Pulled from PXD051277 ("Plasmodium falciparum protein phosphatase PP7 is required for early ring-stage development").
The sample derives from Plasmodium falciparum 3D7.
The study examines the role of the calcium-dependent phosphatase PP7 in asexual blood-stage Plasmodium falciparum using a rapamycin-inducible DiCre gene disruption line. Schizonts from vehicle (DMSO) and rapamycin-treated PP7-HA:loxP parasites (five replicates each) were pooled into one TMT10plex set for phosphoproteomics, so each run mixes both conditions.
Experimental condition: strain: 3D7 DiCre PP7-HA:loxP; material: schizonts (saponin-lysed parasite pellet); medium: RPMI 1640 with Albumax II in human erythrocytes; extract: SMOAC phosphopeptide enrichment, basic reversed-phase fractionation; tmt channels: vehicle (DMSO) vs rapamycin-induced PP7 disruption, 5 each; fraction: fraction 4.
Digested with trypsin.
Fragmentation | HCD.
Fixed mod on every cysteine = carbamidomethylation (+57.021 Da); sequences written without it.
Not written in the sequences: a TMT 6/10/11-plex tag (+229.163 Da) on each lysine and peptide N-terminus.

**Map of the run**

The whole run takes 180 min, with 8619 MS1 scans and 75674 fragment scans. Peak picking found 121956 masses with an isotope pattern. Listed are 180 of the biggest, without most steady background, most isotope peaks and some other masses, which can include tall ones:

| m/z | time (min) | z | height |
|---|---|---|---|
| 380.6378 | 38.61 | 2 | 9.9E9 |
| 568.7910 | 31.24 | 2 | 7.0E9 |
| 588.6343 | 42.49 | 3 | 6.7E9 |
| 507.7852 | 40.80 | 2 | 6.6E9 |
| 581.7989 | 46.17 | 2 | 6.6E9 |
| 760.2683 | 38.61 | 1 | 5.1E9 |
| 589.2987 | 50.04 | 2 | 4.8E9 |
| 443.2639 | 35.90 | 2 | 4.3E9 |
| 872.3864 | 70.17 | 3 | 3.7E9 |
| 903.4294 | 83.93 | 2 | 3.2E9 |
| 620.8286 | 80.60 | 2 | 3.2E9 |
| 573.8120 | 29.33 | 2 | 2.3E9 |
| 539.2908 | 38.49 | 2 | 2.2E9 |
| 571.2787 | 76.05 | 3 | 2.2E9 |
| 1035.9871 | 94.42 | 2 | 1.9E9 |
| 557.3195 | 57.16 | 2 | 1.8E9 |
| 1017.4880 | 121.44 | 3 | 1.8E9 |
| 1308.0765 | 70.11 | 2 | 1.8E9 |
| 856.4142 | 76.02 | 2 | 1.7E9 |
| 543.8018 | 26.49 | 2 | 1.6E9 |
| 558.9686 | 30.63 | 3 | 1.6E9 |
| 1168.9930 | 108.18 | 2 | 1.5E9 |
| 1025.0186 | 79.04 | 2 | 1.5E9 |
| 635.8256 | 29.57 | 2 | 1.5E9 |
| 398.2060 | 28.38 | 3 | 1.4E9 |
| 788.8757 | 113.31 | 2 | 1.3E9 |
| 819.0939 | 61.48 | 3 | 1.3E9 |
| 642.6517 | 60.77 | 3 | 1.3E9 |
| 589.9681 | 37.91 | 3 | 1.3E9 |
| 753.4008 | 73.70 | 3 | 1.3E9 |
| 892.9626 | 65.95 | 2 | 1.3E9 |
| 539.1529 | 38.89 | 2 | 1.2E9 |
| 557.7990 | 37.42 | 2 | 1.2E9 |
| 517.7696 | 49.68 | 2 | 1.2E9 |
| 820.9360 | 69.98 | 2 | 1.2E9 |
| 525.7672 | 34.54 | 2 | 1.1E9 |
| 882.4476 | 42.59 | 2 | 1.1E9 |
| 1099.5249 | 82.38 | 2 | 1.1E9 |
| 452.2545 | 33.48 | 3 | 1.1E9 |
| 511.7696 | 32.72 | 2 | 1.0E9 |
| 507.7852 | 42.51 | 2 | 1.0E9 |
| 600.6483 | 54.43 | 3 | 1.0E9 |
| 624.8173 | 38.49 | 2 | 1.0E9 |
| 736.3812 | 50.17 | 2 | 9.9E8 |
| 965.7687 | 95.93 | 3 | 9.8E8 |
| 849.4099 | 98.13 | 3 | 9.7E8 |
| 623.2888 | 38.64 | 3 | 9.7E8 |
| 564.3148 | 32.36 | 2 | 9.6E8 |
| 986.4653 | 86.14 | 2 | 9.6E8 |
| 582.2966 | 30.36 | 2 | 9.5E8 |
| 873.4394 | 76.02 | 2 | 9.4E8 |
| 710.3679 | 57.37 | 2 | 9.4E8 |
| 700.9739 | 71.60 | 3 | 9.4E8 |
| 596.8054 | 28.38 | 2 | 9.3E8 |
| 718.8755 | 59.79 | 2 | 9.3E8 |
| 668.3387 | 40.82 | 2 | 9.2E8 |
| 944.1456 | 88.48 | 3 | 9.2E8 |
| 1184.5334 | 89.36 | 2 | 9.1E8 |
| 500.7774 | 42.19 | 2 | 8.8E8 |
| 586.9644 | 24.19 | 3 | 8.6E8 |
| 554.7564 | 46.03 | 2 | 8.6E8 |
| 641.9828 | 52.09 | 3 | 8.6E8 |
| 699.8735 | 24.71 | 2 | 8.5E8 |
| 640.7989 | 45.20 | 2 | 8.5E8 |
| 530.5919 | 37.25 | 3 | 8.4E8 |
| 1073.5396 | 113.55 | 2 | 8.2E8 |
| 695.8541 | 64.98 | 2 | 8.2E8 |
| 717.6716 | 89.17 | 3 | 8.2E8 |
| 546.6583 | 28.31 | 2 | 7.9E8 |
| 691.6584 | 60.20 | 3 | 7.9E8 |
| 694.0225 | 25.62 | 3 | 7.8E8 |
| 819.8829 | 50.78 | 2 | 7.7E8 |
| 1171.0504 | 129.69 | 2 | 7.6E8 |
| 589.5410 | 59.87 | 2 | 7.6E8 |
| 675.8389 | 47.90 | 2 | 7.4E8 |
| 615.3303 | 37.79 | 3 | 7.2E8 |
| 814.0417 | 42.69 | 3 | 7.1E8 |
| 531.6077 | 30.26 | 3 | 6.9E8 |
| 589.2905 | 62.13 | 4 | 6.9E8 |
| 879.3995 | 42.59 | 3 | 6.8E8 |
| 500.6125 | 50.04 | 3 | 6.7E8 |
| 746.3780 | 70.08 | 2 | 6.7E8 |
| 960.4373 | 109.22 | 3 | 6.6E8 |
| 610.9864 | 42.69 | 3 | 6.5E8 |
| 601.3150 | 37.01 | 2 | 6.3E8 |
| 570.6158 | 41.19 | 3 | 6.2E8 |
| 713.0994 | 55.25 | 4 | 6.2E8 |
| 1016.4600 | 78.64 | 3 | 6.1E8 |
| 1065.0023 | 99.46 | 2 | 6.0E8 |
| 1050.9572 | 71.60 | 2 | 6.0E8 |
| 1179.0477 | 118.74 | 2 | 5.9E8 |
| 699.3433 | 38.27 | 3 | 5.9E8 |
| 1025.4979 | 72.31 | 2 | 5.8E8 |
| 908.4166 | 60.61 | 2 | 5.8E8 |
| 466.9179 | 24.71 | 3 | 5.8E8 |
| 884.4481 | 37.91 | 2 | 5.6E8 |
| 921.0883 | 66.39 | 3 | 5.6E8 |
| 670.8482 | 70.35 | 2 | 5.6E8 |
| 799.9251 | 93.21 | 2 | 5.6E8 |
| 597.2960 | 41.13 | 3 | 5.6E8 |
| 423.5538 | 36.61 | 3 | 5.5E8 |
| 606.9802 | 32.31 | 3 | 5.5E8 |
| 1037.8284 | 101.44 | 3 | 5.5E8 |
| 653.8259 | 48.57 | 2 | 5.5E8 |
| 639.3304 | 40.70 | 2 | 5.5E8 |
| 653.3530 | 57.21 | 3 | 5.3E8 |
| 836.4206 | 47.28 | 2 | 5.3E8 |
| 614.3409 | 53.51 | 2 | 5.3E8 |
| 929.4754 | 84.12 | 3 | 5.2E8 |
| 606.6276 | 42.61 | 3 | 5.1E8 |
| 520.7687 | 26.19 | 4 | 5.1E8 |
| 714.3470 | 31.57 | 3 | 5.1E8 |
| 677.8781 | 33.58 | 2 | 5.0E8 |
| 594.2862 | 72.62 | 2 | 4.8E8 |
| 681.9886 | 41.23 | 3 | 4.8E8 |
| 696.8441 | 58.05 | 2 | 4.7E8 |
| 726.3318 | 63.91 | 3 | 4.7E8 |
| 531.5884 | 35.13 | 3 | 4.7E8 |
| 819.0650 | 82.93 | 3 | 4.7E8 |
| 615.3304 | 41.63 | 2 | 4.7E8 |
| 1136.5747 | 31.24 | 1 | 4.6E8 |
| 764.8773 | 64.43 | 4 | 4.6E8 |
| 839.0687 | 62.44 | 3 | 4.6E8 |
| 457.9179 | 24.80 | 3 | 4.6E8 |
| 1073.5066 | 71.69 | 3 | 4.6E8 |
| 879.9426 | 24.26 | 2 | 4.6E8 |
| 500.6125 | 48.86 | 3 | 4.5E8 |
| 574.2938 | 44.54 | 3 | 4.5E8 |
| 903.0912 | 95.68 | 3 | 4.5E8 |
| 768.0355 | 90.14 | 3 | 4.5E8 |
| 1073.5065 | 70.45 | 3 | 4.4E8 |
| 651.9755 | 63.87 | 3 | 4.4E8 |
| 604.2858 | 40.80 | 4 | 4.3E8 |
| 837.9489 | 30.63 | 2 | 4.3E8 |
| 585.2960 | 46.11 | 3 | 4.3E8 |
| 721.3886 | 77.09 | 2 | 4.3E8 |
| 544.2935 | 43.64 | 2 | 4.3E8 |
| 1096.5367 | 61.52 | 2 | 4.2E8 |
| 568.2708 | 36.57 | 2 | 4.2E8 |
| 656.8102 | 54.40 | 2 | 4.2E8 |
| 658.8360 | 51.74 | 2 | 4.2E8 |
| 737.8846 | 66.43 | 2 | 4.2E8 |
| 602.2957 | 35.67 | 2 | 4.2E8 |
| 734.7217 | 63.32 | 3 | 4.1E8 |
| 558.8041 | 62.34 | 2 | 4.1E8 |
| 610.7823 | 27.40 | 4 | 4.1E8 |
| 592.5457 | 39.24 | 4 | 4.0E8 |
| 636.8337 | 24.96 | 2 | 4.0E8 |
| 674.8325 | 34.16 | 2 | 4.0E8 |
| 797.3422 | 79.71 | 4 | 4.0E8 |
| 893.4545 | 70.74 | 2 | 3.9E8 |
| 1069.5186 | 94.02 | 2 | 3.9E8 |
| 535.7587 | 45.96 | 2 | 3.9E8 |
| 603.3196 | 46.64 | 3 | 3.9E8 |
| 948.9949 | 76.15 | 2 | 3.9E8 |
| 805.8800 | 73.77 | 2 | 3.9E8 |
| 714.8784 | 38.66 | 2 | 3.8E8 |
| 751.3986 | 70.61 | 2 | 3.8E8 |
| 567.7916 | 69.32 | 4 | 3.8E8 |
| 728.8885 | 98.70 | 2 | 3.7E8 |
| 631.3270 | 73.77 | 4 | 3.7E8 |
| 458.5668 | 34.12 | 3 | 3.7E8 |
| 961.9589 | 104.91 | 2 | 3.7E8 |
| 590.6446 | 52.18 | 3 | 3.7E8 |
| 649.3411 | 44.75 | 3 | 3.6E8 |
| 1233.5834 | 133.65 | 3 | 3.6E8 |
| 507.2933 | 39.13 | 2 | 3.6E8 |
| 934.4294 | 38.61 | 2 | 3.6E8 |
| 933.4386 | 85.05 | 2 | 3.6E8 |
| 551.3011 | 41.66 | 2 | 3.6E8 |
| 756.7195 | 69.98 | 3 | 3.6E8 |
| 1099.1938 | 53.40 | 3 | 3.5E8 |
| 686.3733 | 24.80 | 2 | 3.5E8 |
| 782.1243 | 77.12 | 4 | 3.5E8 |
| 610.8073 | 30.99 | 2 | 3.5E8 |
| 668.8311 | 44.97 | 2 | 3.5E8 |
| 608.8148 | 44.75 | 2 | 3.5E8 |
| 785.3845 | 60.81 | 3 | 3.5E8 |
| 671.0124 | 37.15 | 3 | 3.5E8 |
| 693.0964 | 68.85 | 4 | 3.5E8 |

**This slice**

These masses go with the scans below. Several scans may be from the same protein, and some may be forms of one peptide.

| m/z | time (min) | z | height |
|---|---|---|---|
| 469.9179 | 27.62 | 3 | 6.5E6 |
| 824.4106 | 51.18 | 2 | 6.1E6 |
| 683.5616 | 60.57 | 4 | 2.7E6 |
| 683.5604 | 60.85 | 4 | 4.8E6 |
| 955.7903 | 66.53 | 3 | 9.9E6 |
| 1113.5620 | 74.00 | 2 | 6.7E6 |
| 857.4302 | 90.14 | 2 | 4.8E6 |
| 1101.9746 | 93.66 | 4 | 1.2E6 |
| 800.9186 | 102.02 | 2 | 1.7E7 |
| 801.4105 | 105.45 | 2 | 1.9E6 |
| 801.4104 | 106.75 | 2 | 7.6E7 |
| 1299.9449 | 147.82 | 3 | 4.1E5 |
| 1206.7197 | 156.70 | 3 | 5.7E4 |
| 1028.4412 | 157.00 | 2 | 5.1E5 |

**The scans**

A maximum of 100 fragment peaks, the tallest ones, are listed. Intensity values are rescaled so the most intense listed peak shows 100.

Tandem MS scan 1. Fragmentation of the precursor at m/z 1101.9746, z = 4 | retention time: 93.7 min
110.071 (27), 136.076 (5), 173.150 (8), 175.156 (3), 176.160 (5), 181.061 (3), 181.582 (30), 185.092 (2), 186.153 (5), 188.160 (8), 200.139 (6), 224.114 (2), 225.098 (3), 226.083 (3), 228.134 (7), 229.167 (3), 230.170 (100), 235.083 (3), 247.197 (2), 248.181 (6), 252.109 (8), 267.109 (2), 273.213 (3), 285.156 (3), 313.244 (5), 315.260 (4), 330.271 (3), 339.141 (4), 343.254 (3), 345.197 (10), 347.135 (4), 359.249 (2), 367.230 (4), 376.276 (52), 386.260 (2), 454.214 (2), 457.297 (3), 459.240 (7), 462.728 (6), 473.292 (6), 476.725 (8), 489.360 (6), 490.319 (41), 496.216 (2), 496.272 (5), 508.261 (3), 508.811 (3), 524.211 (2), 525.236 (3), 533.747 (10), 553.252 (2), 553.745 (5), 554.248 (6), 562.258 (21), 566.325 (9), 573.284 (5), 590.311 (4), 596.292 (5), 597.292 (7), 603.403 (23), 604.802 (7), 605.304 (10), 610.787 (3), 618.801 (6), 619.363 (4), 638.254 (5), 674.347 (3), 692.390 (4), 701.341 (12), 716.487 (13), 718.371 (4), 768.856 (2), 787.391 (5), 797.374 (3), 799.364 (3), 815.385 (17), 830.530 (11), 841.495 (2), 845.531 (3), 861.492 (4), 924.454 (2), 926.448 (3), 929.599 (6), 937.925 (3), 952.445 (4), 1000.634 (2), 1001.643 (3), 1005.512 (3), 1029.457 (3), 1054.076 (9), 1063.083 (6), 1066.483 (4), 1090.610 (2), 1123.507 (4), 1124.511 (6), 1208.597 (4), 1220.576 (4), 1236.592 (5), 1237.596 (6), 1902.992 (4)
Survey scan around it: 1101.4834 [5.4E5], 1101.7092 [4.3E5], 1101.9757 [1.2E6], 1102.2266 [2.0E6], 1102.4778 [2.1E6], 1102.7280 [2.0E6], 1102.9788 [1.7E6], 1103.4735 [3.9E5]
Annotation: no ion series assigned
Suggested sequence: none found

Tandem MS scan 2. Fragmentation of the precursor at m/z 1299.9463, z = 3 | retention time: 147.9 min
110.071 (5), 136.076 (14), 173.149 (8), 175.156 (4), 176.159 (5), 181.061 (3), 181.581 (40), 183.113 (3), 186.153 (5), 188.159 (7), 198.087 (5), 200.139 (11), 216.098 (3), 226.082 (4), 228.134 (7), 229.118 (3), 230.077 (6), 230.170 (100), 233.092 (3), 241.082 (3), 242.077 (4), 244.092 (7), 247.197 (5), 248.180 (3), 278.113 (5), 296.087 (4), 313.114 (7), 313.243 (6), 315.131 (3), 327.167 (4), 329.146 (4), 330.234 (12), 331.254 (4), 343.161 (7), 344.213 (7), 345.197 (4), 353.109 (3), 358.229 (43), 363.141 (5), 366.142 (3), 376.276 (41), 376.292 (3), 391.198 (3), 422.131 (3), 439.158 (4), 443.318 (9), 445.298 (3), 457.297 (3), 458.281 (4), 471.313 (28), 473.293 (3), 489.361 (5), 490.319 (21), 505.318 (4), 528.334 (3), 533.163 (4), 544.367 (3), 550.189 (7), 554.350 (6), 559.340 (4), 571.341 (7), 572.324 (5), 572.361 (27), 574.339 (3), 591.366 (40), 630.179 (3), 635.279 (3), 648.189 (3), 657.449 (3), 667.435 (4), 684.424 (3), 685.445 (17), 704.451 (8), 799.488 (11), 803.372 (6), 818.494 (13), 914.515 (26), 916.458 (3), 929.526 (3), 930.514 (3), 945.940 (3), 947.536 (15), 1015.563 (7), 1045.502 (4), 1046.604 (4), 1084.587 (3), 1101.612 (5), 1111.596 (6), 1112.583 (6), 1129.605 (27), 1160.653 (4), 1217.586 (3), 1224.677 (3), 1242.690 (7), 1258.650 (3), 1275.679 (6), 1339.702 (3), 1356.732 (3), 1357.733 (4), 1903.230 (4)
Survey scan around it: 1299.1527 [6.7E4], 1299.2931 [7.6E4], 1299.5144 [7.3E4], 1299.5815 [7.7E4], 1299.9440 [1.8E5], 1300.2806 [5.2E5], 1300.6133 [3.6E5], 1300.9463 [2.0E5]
Annotation:
* 376.276 = y1 +K
* 490.319 = y2 +N
* 591.366 = y3 +T
* 704.451 = y4 +I
* 818.494 = y5 +N
* 947.536 = y6 +E
* 1046.604 = y7 +V
* 1160.653 = y8 +N
* 1275.679 = y9 +D
* 358.229 = b1 +Q
* 471.313 = b2 +I
* 572.361 = b3 +T
* 685.445 = b4 +L
* 799.488 = b5 +N
* 914.515 = b6 +D
* 1015.563 = b7 +T
* 1129.605 = b8 +N
* 1242.690 = b9 +I
* 1356.732 = b10 +N
* 473.293 = y2-NH3
* 574.339 = y3-NH3
* 344.213 = y4-NH3(2+)
* 929.526 = y6-H2O
* 930.514 = y6-NH3
* 1258.650 = y9-NH3
* 554.350 = b3-H2O
* 667.435 = b4-H2O
* 1111.596 = b8-H2O
* 1112.583 = b8-NH3
* 1224.677 = b9-H2O
* 1339.702 = b10-NH3
* 330.234 = a1
* 443.318 = a2
* 544.367 = a3
* 657.449 = a4
* 1101.612 = a8
* 198.087 = TN-H2O internal
* 200.139 = LN-CO internal
* 216.098 = TN internal
* 226.082 = NE-H2O internal
* 228.134 = LN internal
* 229.118 = DI internal
* 230.077 = ND internal
* 244.092 = NE internal
* 278.113 = YN internal
* 329.146 = DNV internal
* 343.161 = LND internal
* 391.198 = IYN internal
* 136.076 = immonium Y
* 230.170 = cleaved tag
* 1357.733 = b10 iso1
Suggested sequence: QITLNDTNINES[+79.9663]QGS[+79.9663]DIYNIDNVENITNK
Est. probability: 0.55
Other contenders: QITLNDTNINES[+79.9663]QGSDIY[+79.9663]NIDNVENITNK [0.25]; QITLNDTNINESQGS[+79.9663]DIY[+79.9663]NIDNVENITNK [0.15]
These differ only in where the modification sits.
Protein: Cysteine protease ATG4, putative (PF3D7_1417300, Q8ILS3)

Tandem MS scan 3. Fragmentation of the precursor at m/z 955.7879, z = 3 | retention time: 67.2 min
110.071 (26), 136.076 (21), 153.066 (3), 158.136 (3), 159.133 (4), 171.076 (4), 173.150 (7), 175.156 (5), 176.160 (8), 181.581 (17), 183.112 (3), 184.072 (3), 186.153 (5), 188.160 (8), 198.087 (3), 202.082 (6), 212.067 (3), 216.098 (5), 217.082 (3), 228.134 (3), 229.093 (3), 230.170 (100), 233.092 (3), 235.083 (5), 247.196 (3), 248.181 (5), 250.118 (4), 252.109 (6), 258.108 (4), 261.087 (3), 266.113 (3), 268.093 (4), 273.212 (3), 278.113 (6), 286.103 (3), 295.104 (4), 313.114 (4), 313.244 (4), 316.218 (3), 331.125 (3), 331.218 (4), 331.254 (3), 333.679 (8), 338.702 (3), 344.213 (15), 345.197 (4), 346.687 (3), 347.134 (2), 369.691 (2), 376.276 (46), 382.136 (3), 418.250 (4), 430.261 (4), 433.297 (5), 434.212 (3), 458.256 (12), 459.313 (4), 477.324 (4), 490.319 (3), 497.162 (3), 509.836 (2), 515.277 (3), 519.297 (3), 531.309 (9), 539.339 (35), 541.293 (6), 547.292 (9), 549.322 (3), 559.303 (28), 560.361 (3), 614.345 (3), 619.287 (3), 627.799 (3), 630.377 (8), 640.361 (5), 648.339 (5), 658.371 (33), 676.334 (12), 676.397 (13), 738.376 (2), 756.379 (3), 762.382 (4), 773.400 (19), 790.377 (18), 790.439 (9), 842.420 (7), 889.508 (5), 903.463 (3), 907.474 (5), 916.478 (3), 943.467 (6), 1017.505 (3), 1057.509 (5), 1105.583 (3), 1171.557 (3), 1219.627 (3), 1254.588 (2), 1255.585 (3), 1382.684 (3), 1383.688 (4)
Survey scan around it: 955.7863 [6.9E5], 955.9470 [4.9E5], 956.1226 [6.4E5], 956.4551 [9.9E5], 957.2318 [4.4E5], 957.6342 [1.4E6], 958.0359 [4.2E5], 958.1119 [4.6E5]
Annotation:
* 376.276 = y1 +K
* 539.339 = y2 +Y
* 676.397 = y3 +H
* 338.702 = y3(2+)
* 790.439 = y4 +N
* 889.508 = y5 +V
* 1105.583 = y7 +SE
* 1219.627 = y8 +N
* 1382.684 = y9 +Y
* 344.213 = b1 +N
* 458.256 = b2 +N
* 559.303 = b3 +T
* 658.371 = b4 +V
* 773.400 = b5 +D
* 541.293 = b3-H2O
* 640.361 = b4-H2O
* 756.379 = b5-NH3
* 842.420 = b6-H3PO4
* 943.467 = b7-H3PO4
* 1057.509 = b8-H3PO4
* 1171.557 = b9-H3PO4
* 316.218 = a1
* 430.261 = a2
* 531.309 = a3
* 630.377 = a4
* 184.072 = NS-H2O internal
* 198.087 = NT-H2O internal
* 202.082 = NS internal
* 216.098 = NT internal
* 217.082 = SE internal
* 229.093 = NN internal
* 250.118 = YN-CO internal
* 252.109 = NH internal
* 278.113 = YN internal
* 313.114 = NSE-H2O internal
* 331.125 = NSE internal
* 110.071 = immonium H
* 136.076 = immonium Y
* 230.170 = cleaved tag
* 1383.688 = y9 iso1
Suggested sequence: NNTVDS[+79.9663]TNNTIYNSEVNHYK
Est. probability: 0.80
Other contenders: NNTVDST[+79.9663]NNTIYNSEVNHYK [0.15]
These differ only in where the modification sits.
Protein: RING finger protein PFE0100w (PFE0100w, Q8I480)

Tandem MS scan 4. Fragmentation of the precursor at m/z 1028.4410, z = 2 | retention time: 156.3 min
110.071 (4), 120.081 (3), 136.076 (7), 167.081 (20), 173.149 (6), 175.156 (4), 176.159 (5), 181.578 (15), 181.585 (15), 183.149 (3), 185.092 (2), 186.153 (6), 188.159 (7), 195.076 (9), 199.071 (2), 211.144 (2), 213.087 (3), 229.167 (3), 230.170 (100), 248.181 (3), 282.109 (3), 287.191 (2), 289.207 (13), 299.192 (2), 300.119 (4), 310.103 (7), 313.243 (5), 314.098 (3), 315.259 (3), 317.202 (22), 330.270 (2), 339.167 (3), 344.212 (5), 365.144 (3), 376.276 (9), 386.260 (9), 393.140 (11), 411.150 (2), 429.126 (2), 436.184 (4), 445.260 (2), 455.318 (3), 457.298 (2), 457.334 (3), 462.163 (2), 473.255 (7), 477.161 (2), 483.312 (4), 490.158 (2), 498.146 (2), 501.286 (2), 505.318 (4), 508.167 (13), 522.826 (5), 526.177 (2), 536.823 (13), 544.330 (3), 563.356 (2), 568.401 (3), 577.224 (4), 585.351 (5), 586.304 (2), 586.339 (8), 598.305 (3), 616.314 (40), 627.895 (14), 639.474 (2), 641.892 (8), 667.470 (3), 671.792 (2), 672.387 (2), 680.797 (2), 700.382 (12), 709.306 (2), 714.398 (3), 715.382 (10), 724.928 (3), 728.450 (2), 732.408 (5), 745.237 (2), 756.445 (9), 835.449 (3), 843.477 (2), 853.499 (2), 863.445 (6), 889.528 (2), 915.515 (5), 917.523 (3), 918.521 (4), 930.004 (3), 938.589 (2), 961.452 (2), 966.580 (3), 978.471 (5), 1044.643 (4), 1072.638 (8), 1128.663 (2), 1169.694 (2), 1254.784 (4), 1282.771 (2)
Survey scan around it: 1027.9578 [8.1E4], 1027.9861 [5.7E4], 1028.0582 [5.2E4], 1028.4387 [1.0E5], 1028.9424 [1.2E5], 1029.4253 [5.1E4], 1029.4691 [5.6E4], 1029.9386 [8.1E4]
Annotation:
* 344.212 = b1 +N
* 473.255 = b2 +E
* 586.339 = b3 +L
* 700.382 = b4 +N
* 863.445 = b5 +Y
* 978.471 = b6 +D
* 961.452 = b6-NH3
* 445.260 = a2
* 672.387 = a4
* 835.449 = a5
* 136.076 = immonium Y
* 230.170 = cleaved tag
Suggested sequence: NELNYDT[+79.9663]DDS[+79.9663]GLVVL
Est. probability: 0.55
Protein: Cysteine protease ATG4, putative (PF3D7_1417300, Q8ILS3), if the peptide is right

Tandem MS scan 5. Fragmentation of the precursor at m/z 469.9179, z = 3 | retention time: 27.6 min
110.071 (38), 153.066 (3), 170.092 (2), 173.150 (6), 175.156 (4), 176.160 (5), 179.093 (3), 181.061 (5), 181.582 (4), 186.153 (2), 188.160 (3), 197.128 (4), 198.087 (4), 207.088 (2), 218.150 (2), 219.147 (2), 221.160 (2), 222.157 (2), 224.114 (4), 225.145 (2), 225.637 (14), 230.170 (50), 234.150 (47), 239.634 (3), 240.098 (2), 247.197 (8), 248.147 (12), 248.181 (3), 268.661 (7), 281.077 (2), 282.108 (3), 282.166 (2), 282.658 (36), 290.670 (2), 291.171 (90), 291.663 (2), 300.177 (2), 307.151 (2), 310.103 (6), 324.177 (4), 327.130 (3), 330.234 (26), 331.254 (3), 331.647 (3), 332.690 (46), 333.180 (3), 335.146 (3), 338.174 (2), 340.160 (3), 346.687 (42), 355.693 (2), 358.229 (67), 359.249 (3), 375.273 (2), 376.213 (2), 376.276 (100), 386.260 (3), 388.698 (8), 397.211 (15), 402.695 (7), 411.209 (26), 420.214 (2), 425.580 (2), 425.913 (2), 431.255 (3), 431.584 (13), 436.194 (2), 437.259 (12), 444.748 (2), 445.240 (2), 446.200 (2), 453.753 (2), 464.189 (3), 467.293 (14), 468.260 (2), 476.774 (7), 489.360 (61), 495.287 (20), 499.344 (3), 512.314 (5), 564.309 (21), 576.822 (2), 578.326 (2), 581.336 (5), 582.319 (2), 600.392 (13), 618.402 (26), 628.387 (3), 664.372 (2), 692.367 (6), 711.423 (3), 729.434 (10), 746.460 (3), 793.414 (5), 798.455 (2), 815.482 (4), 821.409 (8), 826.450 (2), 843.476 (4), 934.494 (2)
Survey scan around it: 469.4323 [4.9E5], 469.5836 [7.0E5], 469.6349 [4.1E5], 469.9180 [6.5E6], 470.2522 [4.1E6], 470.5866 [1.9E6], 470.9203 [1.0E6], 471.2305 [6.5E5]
Annotation:
* 376.276 = y1 +K
* 489.360 = y2 +I
* 618.402 = y3 +E
* 746.460 = y4 +Q
* 358.229 = b1 +Q
* 495.287 = b2 +H
* 248.147 = b2(2+)
* 331.647 = b3(2+) +S[+79.9663]
* 359.249 = y1-NH3
* 600.392 = y3-H2O
* 729.434 = y4-NH3
* 815.482 = y5-H3PO4
* 476.774 = y6-H3PO4(2+)
* 239.634 = b2-NH3(2+)
* 564.309 = b3-H3PO4
* 282.658 = b3-H3PO4(2+)
* 692.367 = b4-H3PO4
* 346.687 = b4-H3PO4(2+)
* 821.409 = b5-H3PO4
* 411.209 = b5-H3PO4(2+)
* 934.494 = b6-H3PO4
* 330.234 = a1
* 467.293 = a2
* 437.259 = parent-H3PO4(3+)
* 110.071 = immonium H
* 230.170 = cleaved tag
Suggested sequence: QHS[+79.9663]QEIK
Est. probability: 0.99
Protein: Cysteine protease ATG4, putative (PF3D7_1417300, Q8ILS3)

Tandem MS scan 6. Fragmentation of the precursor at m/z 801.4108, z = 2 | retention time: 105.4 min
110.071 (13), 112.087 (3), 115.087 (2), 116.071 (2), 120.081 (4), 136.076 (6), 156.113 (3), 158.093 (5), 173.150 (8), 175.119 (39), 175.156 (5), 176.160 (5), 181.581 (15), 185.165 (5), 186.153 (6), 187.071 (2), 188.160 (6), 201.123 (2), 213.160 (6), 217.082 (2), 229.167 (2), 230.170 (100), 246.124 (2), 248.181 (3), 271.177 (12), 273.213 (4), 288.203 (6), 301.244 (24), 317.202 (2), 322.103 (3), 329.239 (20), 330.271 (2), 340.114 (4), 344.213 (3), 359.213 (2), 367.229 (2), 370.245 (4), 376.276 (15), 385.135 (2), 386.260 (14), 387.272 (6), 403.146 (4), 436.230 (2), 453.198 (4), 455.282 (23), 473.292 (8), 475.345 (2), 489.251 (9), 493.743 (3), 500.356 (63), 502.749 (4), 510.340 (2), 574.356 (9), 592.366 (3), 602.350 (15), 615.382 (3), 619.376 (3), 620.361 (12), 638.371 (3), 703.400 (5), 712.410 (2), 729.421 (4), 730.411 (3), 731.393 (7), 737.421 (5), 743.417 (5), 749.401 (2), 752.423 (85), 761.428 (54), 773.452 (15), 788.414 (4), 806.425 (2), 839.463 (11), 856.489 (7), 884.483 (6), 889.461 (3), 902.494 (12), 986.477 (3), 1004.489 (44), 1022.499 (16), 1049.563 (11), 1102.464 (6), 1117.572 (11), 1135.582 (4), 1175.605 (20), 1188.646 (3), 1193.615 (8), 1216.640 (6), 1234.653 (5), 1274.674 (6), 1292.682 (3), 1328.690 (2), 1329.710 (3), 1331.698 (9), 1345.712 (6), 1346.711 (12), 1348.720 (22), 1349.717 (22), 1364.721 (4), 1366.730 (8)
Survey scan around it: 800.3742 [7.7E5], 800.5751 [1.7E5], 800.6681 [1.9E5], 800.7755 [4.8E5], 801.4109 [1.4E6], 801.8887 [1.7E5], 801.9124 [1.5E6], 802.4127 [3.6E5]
Annotation:
* 175.119 = y1 +R
* 288.203 = y2 +I
* 387.272 = y3 +V
* 500.356 = y4 +I
* 615.382 = y5 +D
* 329.239 = b1 +V
* 386.260 = b2 +G
* 473.292 = b3 +S
* 620.361 = b4 +F
* 749.401 = b5 +Q[+0.9840]
* 806.425 = b6 +G
* 1102.464 = b8 +T[+79.9663]D
* 158.093 = y1-NH3
* 271.177 = y2-NH3
* 370.245 = y3-NH3
* 884.483 = y8-H3PO4
* 1175.605 = y11-H3PO4
* 455.282 = b3-H2O
* 602.350 = b4-H2O
* 731.393 = b5-H2O
* 788.414 = b6-H2O
* 889.461 = b7-H3PO4
* 1004.489 = b8-H3PO4
* 1117.572 = b9-H3PO4
* 1216.640 = b10-H3PO4
* 301.244 = a1
* 592.366 = a4
* 752.423 = parent-H3PO4(2+)
* 185.165 = IV-CO internal
* 187.071 = Q[+0.9840]G internal
* 213.160 = IV internal
* 112.087 = immonium R-NH3
* 120.081 = immonium F
* 230.170 = cleaved tag
Suggested sequence: VGSFQ[+0.9840]GT[+79.9663]DIVIR
Est. probability: 0.90
Protein: Pyruvate kinase (PF3D7_0626800, C6KTA4)

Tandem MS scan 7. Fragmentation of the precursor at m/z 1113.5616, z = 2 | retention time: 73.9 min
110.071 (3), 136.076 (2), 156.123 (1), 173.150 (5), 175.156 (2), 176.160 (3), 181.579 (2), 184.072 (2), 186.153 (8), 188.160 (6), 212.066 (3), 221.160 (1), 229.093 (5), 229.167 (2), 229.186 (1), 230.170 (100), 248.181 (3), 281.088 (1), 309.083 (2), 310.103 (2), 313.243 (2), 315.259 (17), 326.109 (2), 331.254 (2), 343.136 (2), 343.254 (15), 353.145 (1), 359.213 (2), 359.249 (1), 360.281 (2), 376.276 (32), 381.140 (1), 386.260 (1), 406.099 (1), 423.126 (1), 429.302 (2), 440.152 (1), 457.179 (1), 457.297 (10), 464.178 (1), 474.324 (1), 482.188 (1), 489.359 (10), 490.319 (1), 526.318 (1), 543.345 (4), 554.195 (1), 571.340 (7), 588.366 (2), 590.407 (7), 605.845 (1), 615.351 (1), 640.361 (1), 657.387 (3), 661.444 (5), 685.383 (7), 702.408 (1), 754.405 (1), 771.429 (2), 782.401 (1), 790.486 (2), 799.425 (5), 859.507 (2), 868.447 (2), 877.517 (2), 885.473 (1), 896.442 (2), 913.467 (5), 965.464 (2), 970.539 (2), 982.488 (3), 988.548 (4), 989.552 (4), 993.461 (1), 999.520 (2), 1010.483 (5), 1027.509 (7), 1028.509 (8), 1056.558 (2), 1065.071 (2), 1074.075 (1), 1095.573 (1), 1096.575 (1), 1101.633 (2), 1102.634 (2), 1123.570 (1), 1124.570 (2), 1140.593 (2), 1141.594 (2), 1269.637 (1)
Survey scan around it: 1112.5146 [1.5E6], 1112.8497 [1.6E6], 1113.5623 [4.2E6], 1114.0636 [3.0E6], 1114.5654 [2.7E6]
Annotation:
* 376.276 = y1 +K
* 489.359 = y2 +I
* 590.407 = y3 +T
* 661.444 = y4 +A
* 790.486 = y5 +E
* 343.254 = b1 +I
* 457.297 = b2 +N
* 571.340 = b3 +N
* 685.383 = b4 +N
* 799.425 = b5 +N
* 913.467 = b6 +N
* 1027.509 = b7 +N
* 1140.593 = b8 +I
* 1269.637 = b9 +E
* 359.249 = y1-NH3
* 859.507 = y6-H3PO4
* 988.548 = y7-H3PO4
* 1101.633 = y8-H3PO4
* 782.401 = b5-NH3
* 896.442 = b6-NH3
* 1010.483 = b7-NH3
* 1123.570 = b8-NH3
* 315.259 = a1
* 429.302 = a2
* 543.345 = a3
* 657.387 = a4
* 771.429 = a5
* 885.473 = a6
* 999.520 = a7
* 229.093 = NN internal
* 343.136 = NNN internal
* 457.179 = NNNN internal
* 230.170 = cleaved tag
* 989.552 = y7-H3PO4 iso1
* 1028.509 = b7 iso1
* 1102.634 = y8-H3PO4 iso1
* 1124.570 = b8-NH3 iso1
* 1141.594 = b8 iso1
Suggested sequence: INNNNNNIES[+79.9663]EATIK
Est. probability: 0.99
Protein: Cysteine protease ATG4, putative (PF3D7_1417300, Q8ILS3)

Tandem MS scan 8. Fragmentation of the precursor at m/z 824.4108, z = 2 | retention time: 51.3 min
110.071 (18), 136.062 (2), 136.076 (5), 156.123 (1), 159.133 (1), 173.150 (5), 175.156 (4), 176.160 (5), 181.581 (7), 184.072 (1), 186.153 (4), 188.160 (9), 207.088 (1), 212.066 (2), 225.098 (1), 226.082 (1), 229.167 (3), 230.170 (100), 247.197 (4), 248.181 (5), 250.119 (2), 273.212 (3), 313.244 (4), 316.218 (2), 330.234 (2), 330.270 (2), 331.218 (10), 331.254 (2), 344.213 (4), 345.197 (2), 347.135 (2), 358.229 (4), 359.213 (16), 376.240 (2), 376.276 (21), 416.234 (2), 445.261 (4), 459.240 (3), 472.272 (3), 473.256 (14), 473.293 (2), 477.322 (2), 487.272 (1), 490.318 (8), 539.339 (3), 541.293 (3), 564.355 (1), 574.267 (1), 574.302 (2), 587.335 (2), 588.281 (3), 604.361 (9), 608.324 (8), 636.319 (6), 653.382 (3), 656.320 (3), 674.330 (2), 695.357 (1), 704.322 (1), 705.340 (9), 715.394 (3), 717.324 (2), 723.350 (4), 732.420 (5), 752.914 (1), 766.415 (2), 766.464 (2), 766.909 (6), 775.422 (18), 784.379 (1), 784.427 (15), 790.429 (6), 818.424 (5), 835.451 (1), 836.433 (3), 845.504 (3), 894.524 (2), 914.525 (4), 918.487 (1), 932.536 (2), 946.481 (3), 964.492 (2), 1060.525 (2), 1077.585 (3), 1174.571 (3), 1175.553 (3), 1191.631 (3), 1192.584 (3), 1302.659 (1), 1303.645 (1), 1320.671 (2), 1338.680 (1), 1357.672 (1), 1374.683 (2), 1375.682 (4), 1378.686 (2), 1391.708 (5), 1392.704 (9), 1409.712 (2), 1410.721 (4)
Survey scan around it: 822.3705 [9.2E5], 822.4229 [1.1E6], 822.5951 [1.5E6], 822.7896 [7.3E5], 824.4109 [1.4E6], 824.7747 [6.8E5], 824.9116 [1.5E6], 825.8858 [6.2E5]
Annotation:
* 376.276 = y1 +K
* 490.318 = y2 +N
* 604.361 = y3 +N
* 732.420 = y4 +Q
* 845.504 = y5 +L
* 588.281 = y7(2+) +YS[+79.9663]
* 359.213 = b1 +E
* 473.256 = b2 +N
* 636.319 = b3 +Y
* 473.293 = y2-NH3
* 587.335 = y3-NH3
* 715.394 = y4-NH3
* 914.525 = y6-H3PO4
* 1077.585 = y7-H3PO4
* 1191.631 = y8-H3PO4
* 705.340 = b4-H3PO4
* 818.424 = b5-H3PO4
* 946.481 = b6-H3PO4
* 1060.525 = b7-H3PO4
* 1174.571 = b8-H3PO4
* 331.218 = a1
* 445.261 = a2
* 608.324 = a3
* 775.422 = parent-H3PO4(2+)
* 136.076 = immonium Y
* 230.170 = cleaved tag
Suggested sequence: ENYS[+79.9663]LQNNK
Est. probability: 0.99
Protein: Cysteine protease ATG4, putative (PF3D7_1417300, Q8ILS3)

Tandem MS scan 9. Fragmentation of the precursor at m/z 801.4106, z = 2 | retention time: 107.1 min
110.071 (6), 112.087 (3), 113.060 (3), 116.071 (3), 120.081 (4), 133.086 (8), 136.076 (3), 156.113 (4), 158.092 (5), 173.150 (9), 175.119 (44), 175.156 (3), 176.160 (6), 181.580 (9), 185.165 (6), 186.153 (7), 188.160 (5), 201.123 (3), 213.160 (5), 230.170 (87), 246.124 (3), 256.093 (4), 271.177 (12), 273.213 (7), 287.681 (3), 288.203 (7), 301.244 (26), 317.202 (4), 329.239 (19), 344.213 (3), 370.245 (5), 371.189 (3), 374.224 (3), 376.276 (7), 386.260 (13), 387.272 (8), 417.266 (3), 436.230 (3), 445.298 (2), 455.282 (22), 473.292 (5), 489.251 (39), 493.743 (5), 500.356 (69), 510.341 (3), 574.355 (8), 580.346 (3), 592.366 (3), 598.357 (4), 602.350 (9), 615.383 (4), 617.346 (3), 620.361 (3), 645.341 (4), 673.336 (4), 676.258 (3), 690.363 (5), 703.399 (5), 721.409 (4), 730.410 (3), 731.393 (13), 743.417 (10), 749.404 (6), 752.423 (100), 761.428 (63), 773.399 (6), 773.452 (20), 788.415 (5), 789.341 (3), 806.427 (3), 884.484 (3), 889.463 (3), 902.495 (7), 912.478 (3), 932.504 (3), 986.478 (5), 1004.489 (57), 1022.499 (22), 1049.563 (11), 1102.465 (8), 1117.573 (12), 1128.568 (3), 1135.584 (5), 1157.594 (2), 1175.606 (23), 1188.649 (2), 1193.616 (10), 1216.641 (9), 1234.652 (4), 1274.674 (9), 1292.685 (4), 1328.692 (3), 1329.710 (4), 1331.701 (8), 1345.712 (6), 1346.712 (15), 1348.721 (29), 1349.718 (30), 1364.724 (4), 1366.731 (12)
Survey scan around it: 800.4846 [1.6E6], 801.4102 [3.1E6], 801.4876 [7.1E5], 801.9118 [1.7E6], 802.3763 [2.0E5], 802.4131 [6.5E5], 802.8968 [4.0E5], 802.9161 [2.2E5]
The same precursor as scan 6, but 2 min later. Shared peaks include scan 6's b5, b6, b8, y1, y2, y3, y4 and y5.
Annotation:
* 175.119 = y1 +R
* 288.203 = y2 +I
* 387.272 = y3 +V
* 500.356 = y4 +I
* 615.383 = y5 +D
* 329.239 = b1 +V
* 386.260 = b2 +G
* 473.292 = b3 +S
* 620.361 = b4 +F
* 749.404 = b5 +Q[+0.9840]
* 806.427 = b6 +G
* 1102.465 = b8 +T[+79.9663]D
* 158.092 = y1-NH3
* 271.177 = y2-NH3
* 370.245 = y3-NH3
* 598.357 = y5-NH3
* 884.484 = y8-H3PO4
* 1175.606 = y11-H3PO4
* 455.282 = b3-H2O
* 602.350 = b4-H2O
* 731.393 = b5-H2O
* 788.415 = b6-H2O
* 889.463 = b7-H3PO4
* 1004.489 = b8-H3PO4
* 1117.573 = b9-H3PO4
* 1216.641 = b10-H3PO4
* 301.244 = a1
* 445.298 = a3
* 592.366 = a4
* 721.409 = a5
* 752.423 = parent-H3PO4(2+)
* 185.165 = IV-CO internal
* 213.160 = IV internal
* 112.087 = immonium R-NH3
* 120.081 = immonium F
* 230.170 = cleaved tag
Suggested sequence: VGSFQ[+0.9840]GT[+79.9663]DIVIR
Est. probability: 0.90
Protein: Pyruvate kinase (PF3D7_0626800, C6KTA4)

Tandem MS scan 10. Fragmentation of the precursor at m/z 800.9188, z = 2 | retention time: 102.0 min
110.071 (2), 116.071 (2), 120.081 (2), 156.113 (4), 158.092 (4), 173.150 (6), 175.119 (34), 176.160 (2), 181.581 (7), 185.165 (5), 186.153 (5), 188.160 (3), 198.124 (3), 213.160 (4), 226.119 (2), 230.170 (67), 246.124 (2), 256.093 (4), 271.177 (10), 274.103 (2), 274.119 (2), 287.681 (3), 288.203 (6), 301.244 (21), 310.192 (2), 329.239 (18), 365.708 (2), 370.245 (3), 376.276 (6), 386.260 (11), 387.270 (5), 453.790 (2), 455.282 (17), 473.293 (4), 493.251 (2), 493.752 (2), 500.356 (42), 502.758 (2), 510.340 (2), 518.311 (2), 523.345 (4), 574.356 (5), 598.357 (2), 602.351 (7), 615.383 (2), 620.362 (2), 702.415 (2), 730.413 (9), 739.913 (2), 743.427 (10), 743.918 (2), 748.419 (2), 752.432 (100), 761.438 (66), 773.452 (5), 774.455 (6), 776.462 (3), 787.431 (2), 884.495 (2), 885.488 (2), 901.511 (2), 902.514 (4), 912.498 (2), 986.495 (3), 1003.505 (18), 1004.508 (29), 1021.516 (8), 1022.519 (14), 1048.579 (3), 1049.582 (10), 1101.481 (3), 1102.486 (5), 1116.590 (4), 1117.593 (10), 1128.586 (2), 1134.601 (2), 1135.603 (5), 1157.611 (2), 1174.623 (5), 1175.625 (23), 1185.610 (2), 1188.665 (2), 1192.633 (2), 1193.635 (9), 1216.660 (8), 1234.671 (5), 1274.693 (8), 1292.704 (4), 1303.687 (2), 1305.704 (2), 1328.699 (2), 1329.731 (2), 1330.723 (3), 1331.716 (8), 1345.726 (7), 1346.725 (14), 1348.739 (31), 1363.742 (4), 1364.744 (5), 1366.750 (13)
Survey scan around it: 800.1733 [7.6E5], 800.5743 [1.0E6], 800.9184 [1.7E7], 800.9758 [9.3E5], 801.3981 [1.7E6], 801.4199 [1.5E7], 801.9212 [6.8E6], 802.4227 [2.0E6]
Relative to scan 9, this peptide measures about 0.98 Da lighter. Shared peaks include scan 9's b1, b2, y1, y2, y3, y4 and y5. Moved by the same mass: scan 9's b8 to 1101.481.
Annotation:
* 175.119 = y1 +R
* 288.203 = y2 +I
* 387.270 = y3 +V
* 500.356 = y4 +I
* 615.383 = y5 +D
* 773.452 = y7 +GT
* 901.511 = y8 +Q
* 1048.579 = y9 +F
* 329.239 = b1 +V
* 386.260 = b2 +G
* 1101.481 = b8
* 158.092 = y1-NH3
* 271.177 = y2-NH3
* 370.245 = y3-NH3
* 598.357 = y5-NH3
* 1117.593 = y10-H3PO4
* 1174.623 = y11-H3PO4
* 455.282 = b3-H3PO4
* 602.351 = b4-H3PO4
* 730.413 = b5-H3PO4
* 787.431 = b6-H3PO4
* 1003.505 = b8-H3PO4
* 1116.590 = b9-H3PO4
* 301.244 = a1
* 256.093 = GTD-H2O internal
* 274.103 = GTD internal
* 120.081 = immonium F
* 230.170 = cleaved tag
Suggested sequence: VGS[+79.9663]FQGTDIVIR
Est. probability: 0.99
Protein: Pyruvate kinase (PF3D7_0626800, C6KTA4)

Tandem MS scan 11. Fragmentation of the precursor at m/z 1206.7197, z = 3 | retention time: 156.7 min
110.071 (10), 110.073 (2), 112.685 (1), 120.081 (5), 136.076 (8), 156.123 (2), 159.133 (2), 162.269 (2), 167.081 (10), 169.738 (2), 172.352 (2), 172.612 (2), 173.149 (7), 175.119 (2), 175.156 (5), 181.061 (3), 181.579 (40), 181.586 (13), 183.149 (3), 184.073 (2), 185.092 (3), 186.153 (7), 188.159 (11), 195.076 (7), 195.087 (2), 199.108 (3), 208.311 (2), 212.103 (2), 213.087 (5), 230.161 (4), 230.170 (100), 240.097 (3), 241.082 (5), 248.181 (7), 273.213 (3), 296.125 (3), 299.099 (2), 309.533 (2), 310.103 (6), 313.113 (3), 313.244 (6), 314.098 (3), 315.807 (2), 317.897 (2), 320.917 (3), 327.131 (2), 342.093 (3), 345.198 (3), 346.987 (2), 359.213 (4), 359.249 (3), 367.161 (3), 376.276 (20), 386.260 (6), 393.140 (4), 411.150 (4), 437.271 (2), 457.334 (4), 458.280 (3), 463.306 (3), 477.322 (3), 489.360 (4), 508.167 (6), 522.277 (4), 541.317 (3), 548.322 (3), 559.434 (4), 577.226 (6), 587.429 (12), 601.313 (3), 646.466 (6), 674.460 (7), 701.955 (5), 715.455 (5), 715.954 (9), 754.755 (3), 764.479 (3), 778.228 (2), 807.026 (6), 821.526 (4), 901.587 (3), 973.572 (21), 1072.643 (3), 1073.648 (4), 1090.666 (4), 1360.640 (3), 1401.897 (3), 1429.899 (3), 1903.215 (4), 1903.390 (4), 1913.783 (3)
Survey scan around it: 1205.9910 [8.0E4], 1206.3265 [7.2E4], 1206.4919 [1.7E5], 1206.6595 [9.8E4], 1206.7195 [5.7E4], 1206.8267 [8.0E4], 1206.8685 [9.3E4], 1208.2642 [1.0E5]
Annotation: no ion series assigned
Suggested sequence: unidentified

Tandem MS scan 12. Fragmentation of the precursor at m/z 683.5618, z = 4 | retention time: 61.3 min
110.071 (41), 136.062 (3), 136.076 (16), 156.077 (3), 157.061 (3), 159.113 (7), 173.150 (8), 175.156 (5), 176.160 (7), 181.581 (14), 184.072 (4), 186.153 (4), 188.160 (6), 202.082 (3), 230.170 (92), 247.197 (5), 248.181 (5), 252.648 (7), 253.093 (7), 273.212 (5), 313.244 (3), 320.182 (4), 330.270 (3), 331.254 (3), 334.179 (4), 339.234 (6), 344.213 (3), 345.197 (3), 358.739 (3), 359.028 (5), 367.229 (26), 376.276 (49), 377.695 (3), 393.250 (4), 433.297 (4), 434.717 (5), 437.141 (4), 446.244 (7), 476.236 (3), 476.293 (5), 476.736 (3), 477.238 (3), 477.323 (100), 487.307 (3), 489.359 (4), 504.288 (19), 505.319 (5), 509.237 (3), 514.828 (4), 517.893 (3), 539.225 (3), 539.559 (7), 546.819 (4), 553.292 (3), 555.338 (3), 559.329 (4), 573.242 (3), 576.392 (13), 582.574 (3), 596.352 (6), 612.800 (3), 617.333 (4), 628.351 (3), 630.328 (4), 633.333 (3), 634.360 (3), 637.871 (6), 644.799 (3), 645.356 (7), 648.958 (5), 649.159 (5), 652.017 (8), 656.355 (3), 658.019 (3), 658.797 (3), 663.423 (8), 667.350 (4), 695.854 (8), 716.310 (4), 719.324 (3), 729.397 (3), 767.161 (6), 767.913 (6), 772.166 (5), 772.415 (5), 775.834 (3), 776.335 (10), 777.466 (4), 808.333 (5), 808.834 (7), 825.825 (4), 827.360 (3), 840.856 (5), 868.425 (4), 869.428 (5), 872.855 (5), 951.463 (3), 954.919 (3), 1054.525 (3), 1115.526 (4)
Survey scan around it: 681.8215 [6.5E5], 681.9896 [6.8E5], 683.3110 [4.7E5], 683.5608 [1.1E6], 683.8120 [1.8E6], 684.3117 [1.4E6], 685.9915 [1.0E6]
Annotation:
* 376.276 = y1 +K
* 477.323 = y2 +T
* 576.392 = y3 +V
* 663.423 = y4 +S
* 777.466 = y5 +N
* 367.229 = b1 +H
* 504.288 = b2 +H
* 252.648 = b2(2+)
* 667.350 = b3 +Y
* 334.179 = b3(2+)
* 377.695 = b4(2+) +S
* 868.425 = b5 +N
* 434.717 = b5(2+)
* 951.463 = b6-CH4SO
* 339.234 = a1
* 476.293 = a2
* 184.072 = SN-H2O internal
* 202.082 = SN internal
* 253.093 = HD internal
* 110.071 = immonium H
* 136.076 = immonium Y
* 230.170 = cleaved tag
Suggested sequence: HHYSNM[+15.9949]YHDS[+79.9663]DELNSVTK
Est. probability: 0.55
Other contenders: HHYSNM[+15.9949]Y[+79.9663]HDSDELNSVTK [0.40]
These differ only in where the modification sits.
Protein: RING finger protein PFE0100w (PFE0100w, Q8I480)

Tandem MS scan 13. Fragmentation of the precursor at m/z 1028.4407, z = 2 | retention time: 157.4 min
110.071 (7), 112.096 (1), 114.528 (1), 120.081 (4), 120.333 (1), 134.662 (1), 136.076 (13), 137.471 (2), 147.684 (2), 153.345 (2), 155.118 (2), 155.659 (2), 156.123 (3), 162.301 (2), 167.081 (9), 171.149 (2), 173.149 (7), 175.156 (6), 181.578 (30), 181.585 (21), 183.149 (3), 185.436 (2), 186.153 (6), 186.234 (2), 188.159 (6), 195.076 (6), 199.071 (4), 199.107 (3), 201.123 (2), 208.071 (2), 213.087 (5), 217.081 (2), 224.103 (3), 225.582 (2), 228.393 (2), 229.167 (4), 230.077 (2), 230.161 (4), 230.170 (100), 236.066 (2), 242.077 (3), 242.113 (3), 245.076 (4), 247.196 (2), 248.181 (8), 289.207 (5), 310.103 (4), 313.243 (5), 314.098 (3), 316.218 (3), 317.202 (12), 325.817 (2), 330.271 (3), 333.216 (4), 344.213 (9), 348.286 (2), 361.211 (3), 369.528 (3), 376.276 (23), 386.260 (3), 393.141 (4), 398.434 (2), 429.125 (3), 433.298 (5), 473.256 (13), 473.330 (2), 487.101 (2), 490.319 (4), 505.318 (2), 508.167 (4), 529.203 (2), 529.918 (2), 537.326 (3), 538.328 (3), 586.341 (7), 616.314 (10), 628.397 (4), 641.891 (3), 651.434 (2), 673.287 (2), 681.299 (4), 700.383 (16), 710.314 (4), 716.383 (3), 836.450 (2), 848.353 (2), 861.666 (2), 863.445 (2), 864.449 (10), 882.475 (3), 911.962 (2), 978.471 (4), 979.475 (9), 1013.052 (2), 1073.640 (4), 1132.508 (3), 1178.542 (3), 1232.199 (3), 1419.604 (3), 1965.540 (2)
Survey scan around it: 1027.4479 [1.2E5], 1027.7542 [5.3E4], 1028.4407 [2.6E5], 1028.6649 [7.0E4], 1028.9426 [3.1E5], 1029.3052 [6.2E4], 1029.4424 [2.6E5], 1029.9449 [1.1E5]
Annotation:
* 344.213 = b1 +N
* 473.256 = b2 +E
* 586.341 = b3 +L
* 700.383 = b4 +N
* 863.445 = b5 +Y
* 978.471 = b6 +D
* 316.218 = a1
* 136.076 = immonium Y
* 230.170 = cleaved tag
Suggested sequence: NELNYDT[+79.9663]DDS[+79.9663]GLVVL
Est. probability: 0.50
Protein: Cysteine protease ATG4, putative (PF3D7_1417300, Q8ILS3), if the peptide is right

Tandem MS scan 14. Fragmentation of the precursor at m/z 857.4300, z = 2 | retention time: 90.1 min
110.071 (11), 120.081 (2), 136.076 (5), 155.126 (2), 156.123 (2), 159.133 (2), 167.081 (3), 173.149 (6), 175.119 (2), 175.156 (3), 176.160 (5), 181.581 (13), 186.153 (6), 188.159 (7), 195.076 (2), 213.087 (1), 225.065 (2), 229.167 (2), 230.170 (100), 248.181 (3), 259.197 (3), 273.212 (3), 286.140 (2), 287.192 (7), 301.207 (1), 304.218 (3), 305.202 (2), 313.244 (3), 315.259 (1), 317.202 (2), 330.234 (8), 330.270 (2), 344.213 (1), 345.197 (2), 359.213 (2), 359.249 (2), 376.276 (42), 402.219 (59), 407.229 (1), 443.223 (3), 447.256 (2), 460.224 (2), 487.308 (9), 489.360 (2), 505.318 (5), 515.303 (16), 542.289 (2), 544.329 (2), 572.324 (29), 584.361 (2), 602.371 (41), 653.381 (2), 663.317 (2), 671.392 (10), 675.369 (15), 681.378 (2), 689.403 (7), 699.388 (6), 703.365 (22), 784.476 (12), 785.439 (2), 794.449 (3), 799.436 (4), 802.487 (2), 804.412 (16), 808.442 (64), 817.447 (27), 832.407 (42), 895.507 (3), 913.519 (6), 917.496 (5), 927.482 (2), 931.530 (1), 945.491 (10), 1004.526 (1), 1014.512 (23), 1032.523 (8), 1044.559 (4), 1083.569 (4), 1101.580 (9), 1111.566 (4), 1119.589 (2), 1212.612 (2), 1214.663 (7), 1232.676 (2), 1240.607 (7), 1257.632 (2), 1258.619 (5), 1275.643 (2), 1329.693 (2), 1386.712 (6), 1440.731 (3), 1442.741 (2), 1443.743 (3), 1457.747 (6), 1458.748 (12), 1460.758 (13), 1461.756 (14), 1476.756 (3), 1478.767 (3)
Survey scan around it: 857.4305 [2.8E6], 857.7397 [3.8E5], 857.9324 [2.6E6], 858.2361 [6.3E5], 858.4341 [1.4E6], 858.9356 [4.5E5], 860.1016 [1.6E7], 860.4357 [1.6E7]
Annotation:
* 376.276 = y1 +K
* 505.318 = y2 +E
* 602.371 = y3 +P
* 287.192 = b1 +G
* 402.219 = b2 +D
* 515.303 = b3 +L
* 572.324 = b4 +G
* 703.365 = b5 +M
* 832.407 = b6 +E
* 945.491 = b7 +I
* 359.249 = y1-NH3
* 584.361 = y3-H2O
* 671.392 = y4-H3PO4
* 784.476 = y5-H3PO4
* 913.519 = y6-H3PO4
* 1044.559 = y7-H3PO4
* 1101.580 = y8-H3PO4
* 1214.663 = y9-H3PO4
* 1329.693 = y10-H3PO4
* 927.482 = b7-H2O
* 1014.512 = b8-H3PO4
* 1111.566 = b9-H3PO4
* 1240.607 = b10-H3PO4
* 259.197 = a1
* 487.308 = a3
* 544.329 = a4
* 675.369 = a5
* 804.412 = a6
* 917.496 = a7
* 808.442 = parent-H3PO4(2+)
* 286.140 = DLG internal
* 230.170 = cleaved tag
Suggested sequence: GDLGMEIS[+79.9663]PEK
Est. probability: 0.99
Protein: Pyruvate kinase (PF3D7_0626800, C6KTA4)

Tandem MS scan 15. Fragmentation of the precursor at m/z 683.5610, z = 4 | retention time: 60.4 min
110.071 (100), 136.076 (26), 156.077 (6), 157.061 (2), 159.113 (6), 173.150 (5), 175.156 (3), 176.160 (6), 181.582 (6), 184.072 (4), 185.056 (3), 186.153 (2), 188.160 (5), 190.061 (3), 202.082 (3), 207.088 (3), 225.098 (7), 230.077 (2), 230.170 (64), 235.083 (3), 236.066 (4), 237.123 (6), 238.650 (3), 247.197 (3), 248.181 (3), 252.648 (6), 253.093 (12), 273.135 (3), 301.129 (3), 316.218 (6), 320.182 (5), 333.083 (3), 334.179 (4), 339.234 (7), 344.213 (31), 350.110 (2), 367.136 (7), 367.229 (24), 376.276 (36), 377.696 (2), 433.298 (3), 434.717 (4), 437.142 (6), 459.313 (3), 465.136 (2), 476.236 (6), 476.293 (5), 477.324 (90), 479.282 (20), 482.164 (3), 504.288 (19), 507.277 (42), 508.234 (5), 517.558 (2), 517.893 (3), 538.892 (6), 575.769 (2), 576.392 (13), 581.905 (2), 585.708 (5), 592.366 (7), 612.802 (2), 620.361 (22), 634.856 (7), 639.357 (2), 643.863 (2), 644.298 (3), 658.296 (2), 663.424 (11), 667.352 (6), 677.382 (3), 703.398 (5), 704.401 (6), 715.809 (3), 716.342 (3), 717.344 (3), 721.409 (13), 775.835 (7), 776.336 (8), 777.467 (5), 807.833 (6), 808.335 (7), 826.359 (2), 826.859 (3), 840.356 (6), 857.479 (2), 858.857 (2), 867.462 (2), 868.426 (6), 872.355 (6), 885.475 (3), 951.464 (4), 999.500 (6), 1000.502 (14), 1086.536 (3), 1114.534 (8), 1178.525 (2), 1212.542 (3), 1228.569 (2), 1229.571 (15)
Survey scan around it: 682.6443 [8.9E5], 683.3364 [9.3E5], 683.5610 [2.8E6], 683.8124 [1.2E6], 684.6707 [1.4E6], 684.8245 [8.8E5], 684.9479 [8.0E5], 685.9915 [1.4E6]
Annotation:
* 376.276 = y1 +K
* 477.324 = y2 +T
* 576.392 = y3 +V
* 663.424 = y4 +S
* 777.467 = y5 +N
* 367.229 = b1 +H
* 504.288 = b2 +H
* 252.648 = b2(2+)
* 667.352 = b3 +Y
* 334.179 = b3(2+)
* 377.696 = b4(2+) +S
* 868.426 = b5 +N
* 434.717 = b5(2+)
* 508.234 = b6(2+) +M[+15.9949]
* 1178.525 = b7 +Y
* 658.296 = b8(2+) +H
* 715.809 = b9(2+) +D
* 459.313 = y2-H2O
* 951.464 = b6-CH4SO
* 1114.534 = b7-CH4SO
* 807.833 = b11-H3PO4(2+)
* 872.355 = b12-H3PO4(2+)
* 339.234 = a1
* 476.293 = a2
* 639.357 = a3
* 184.072 = SN-H2O internal
* 202.082 = SN internal
* 225.098 = HD-CO internal
* 253.093 = HD internal
* 273.135 = HY-CO internal
* 301.129 = HY internal
* 110.071 = immonium H
* 136.076 = immonium Y
* 230.170 = cleaved tag
* 808.335 = b11-H3PO4(2+) iso1
Suggested sequence: HHYSNM[+15.9949]YHDS[+79.9663]DELNSVTK
Est. probability: 0.99
Protein: RING finger protein PFE0100w (PFE0100w, Q8I480)

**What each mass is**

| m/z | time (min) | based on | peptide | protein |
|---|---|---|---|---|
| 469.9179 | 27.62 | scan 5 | QHS[+79.9663]QEIK | Cysteine protease ATG4, putative (Q8ILS3) |
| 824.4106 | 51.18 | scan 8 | ENYS[+79.9663]LQNNK | Cysteine protease ATG4, putative (Q8ILS3) |
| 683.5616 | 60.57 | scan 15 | HHYSNM[+15.9949]YHDS[+79.9663]DELNSVTK | PFE0100w |
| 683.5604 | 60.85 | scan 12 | HHYSNM[+15.9949]YHDS[+79.9663]DELNSVTK (site uncertain) | PFE0100w |
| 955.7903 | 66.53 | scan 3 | NNTVDS[+79.9663]TNNTIYNSEVNHYK (site uncertain) | PFE0100w |
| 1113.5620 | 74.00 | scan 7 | INNNNNNIES[+79.9663]EATIK | Cysteine protease ATG4, putative (Q8ILS3) |
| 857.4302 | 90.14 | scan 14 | GDLGMEIS[+79.9663]PEK | Pyruvate kinase (C6KTA4) |
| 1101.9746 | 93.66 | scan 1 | no label | - |
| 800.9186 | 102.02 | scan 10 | VGS[+79.9663]FQGTDIVIR | Pyruvate kinase (C6KTA4) |
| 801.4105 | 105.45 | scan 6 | VGSFQ[+0.9840]GT[+79.9663]DIVIR | Pyruvate kinase (C6KTA4) |
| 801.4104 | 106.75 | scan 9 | VGSFQ[+0.9840]GT[+79.9663]DIVIR | Pyruvate kinase (C6KTA4) |
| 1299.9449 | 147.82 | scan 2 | QITLNDTNINES[+79.9663]QGS[+79.9663]DIYNIDNVENITNK (site uncertain) | Cysteine protease ATG4, putative (Q8ILS3) |
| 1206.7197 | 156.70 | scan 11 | no label | - |
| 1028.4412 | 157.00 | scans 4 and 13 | NELNYDT[+79.9663]DDS[+79.9663]GLVVL (uncertain) | Cysteine protease ATG4, putative (Q8ILS3), if the peptide is right |

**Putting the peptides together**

- Scans 2, 5, 7 and 8: 4 peptides of Cysteine protease ATG4, putative (PF3D7_1417300, Q8ILS3). These scans cover residues 342-357, 458-472 and 737-765 of its 1124 residues. Scans 4 and 13 may belong here too.
- Scans 3, 12 and 15: 2 peptides of RING finger protein PFE0100w (PFE0100w, Q8I480). These scans cover residues 446-465 and 809-826 of its 1272 residues.
- Scans 6, 9, 10 and 14: 2 peptides of Pyruvate kinase (PF3D7_0626800, C6KTA4). These scans cover residues 280-290 and 459-470 of its 511 residues.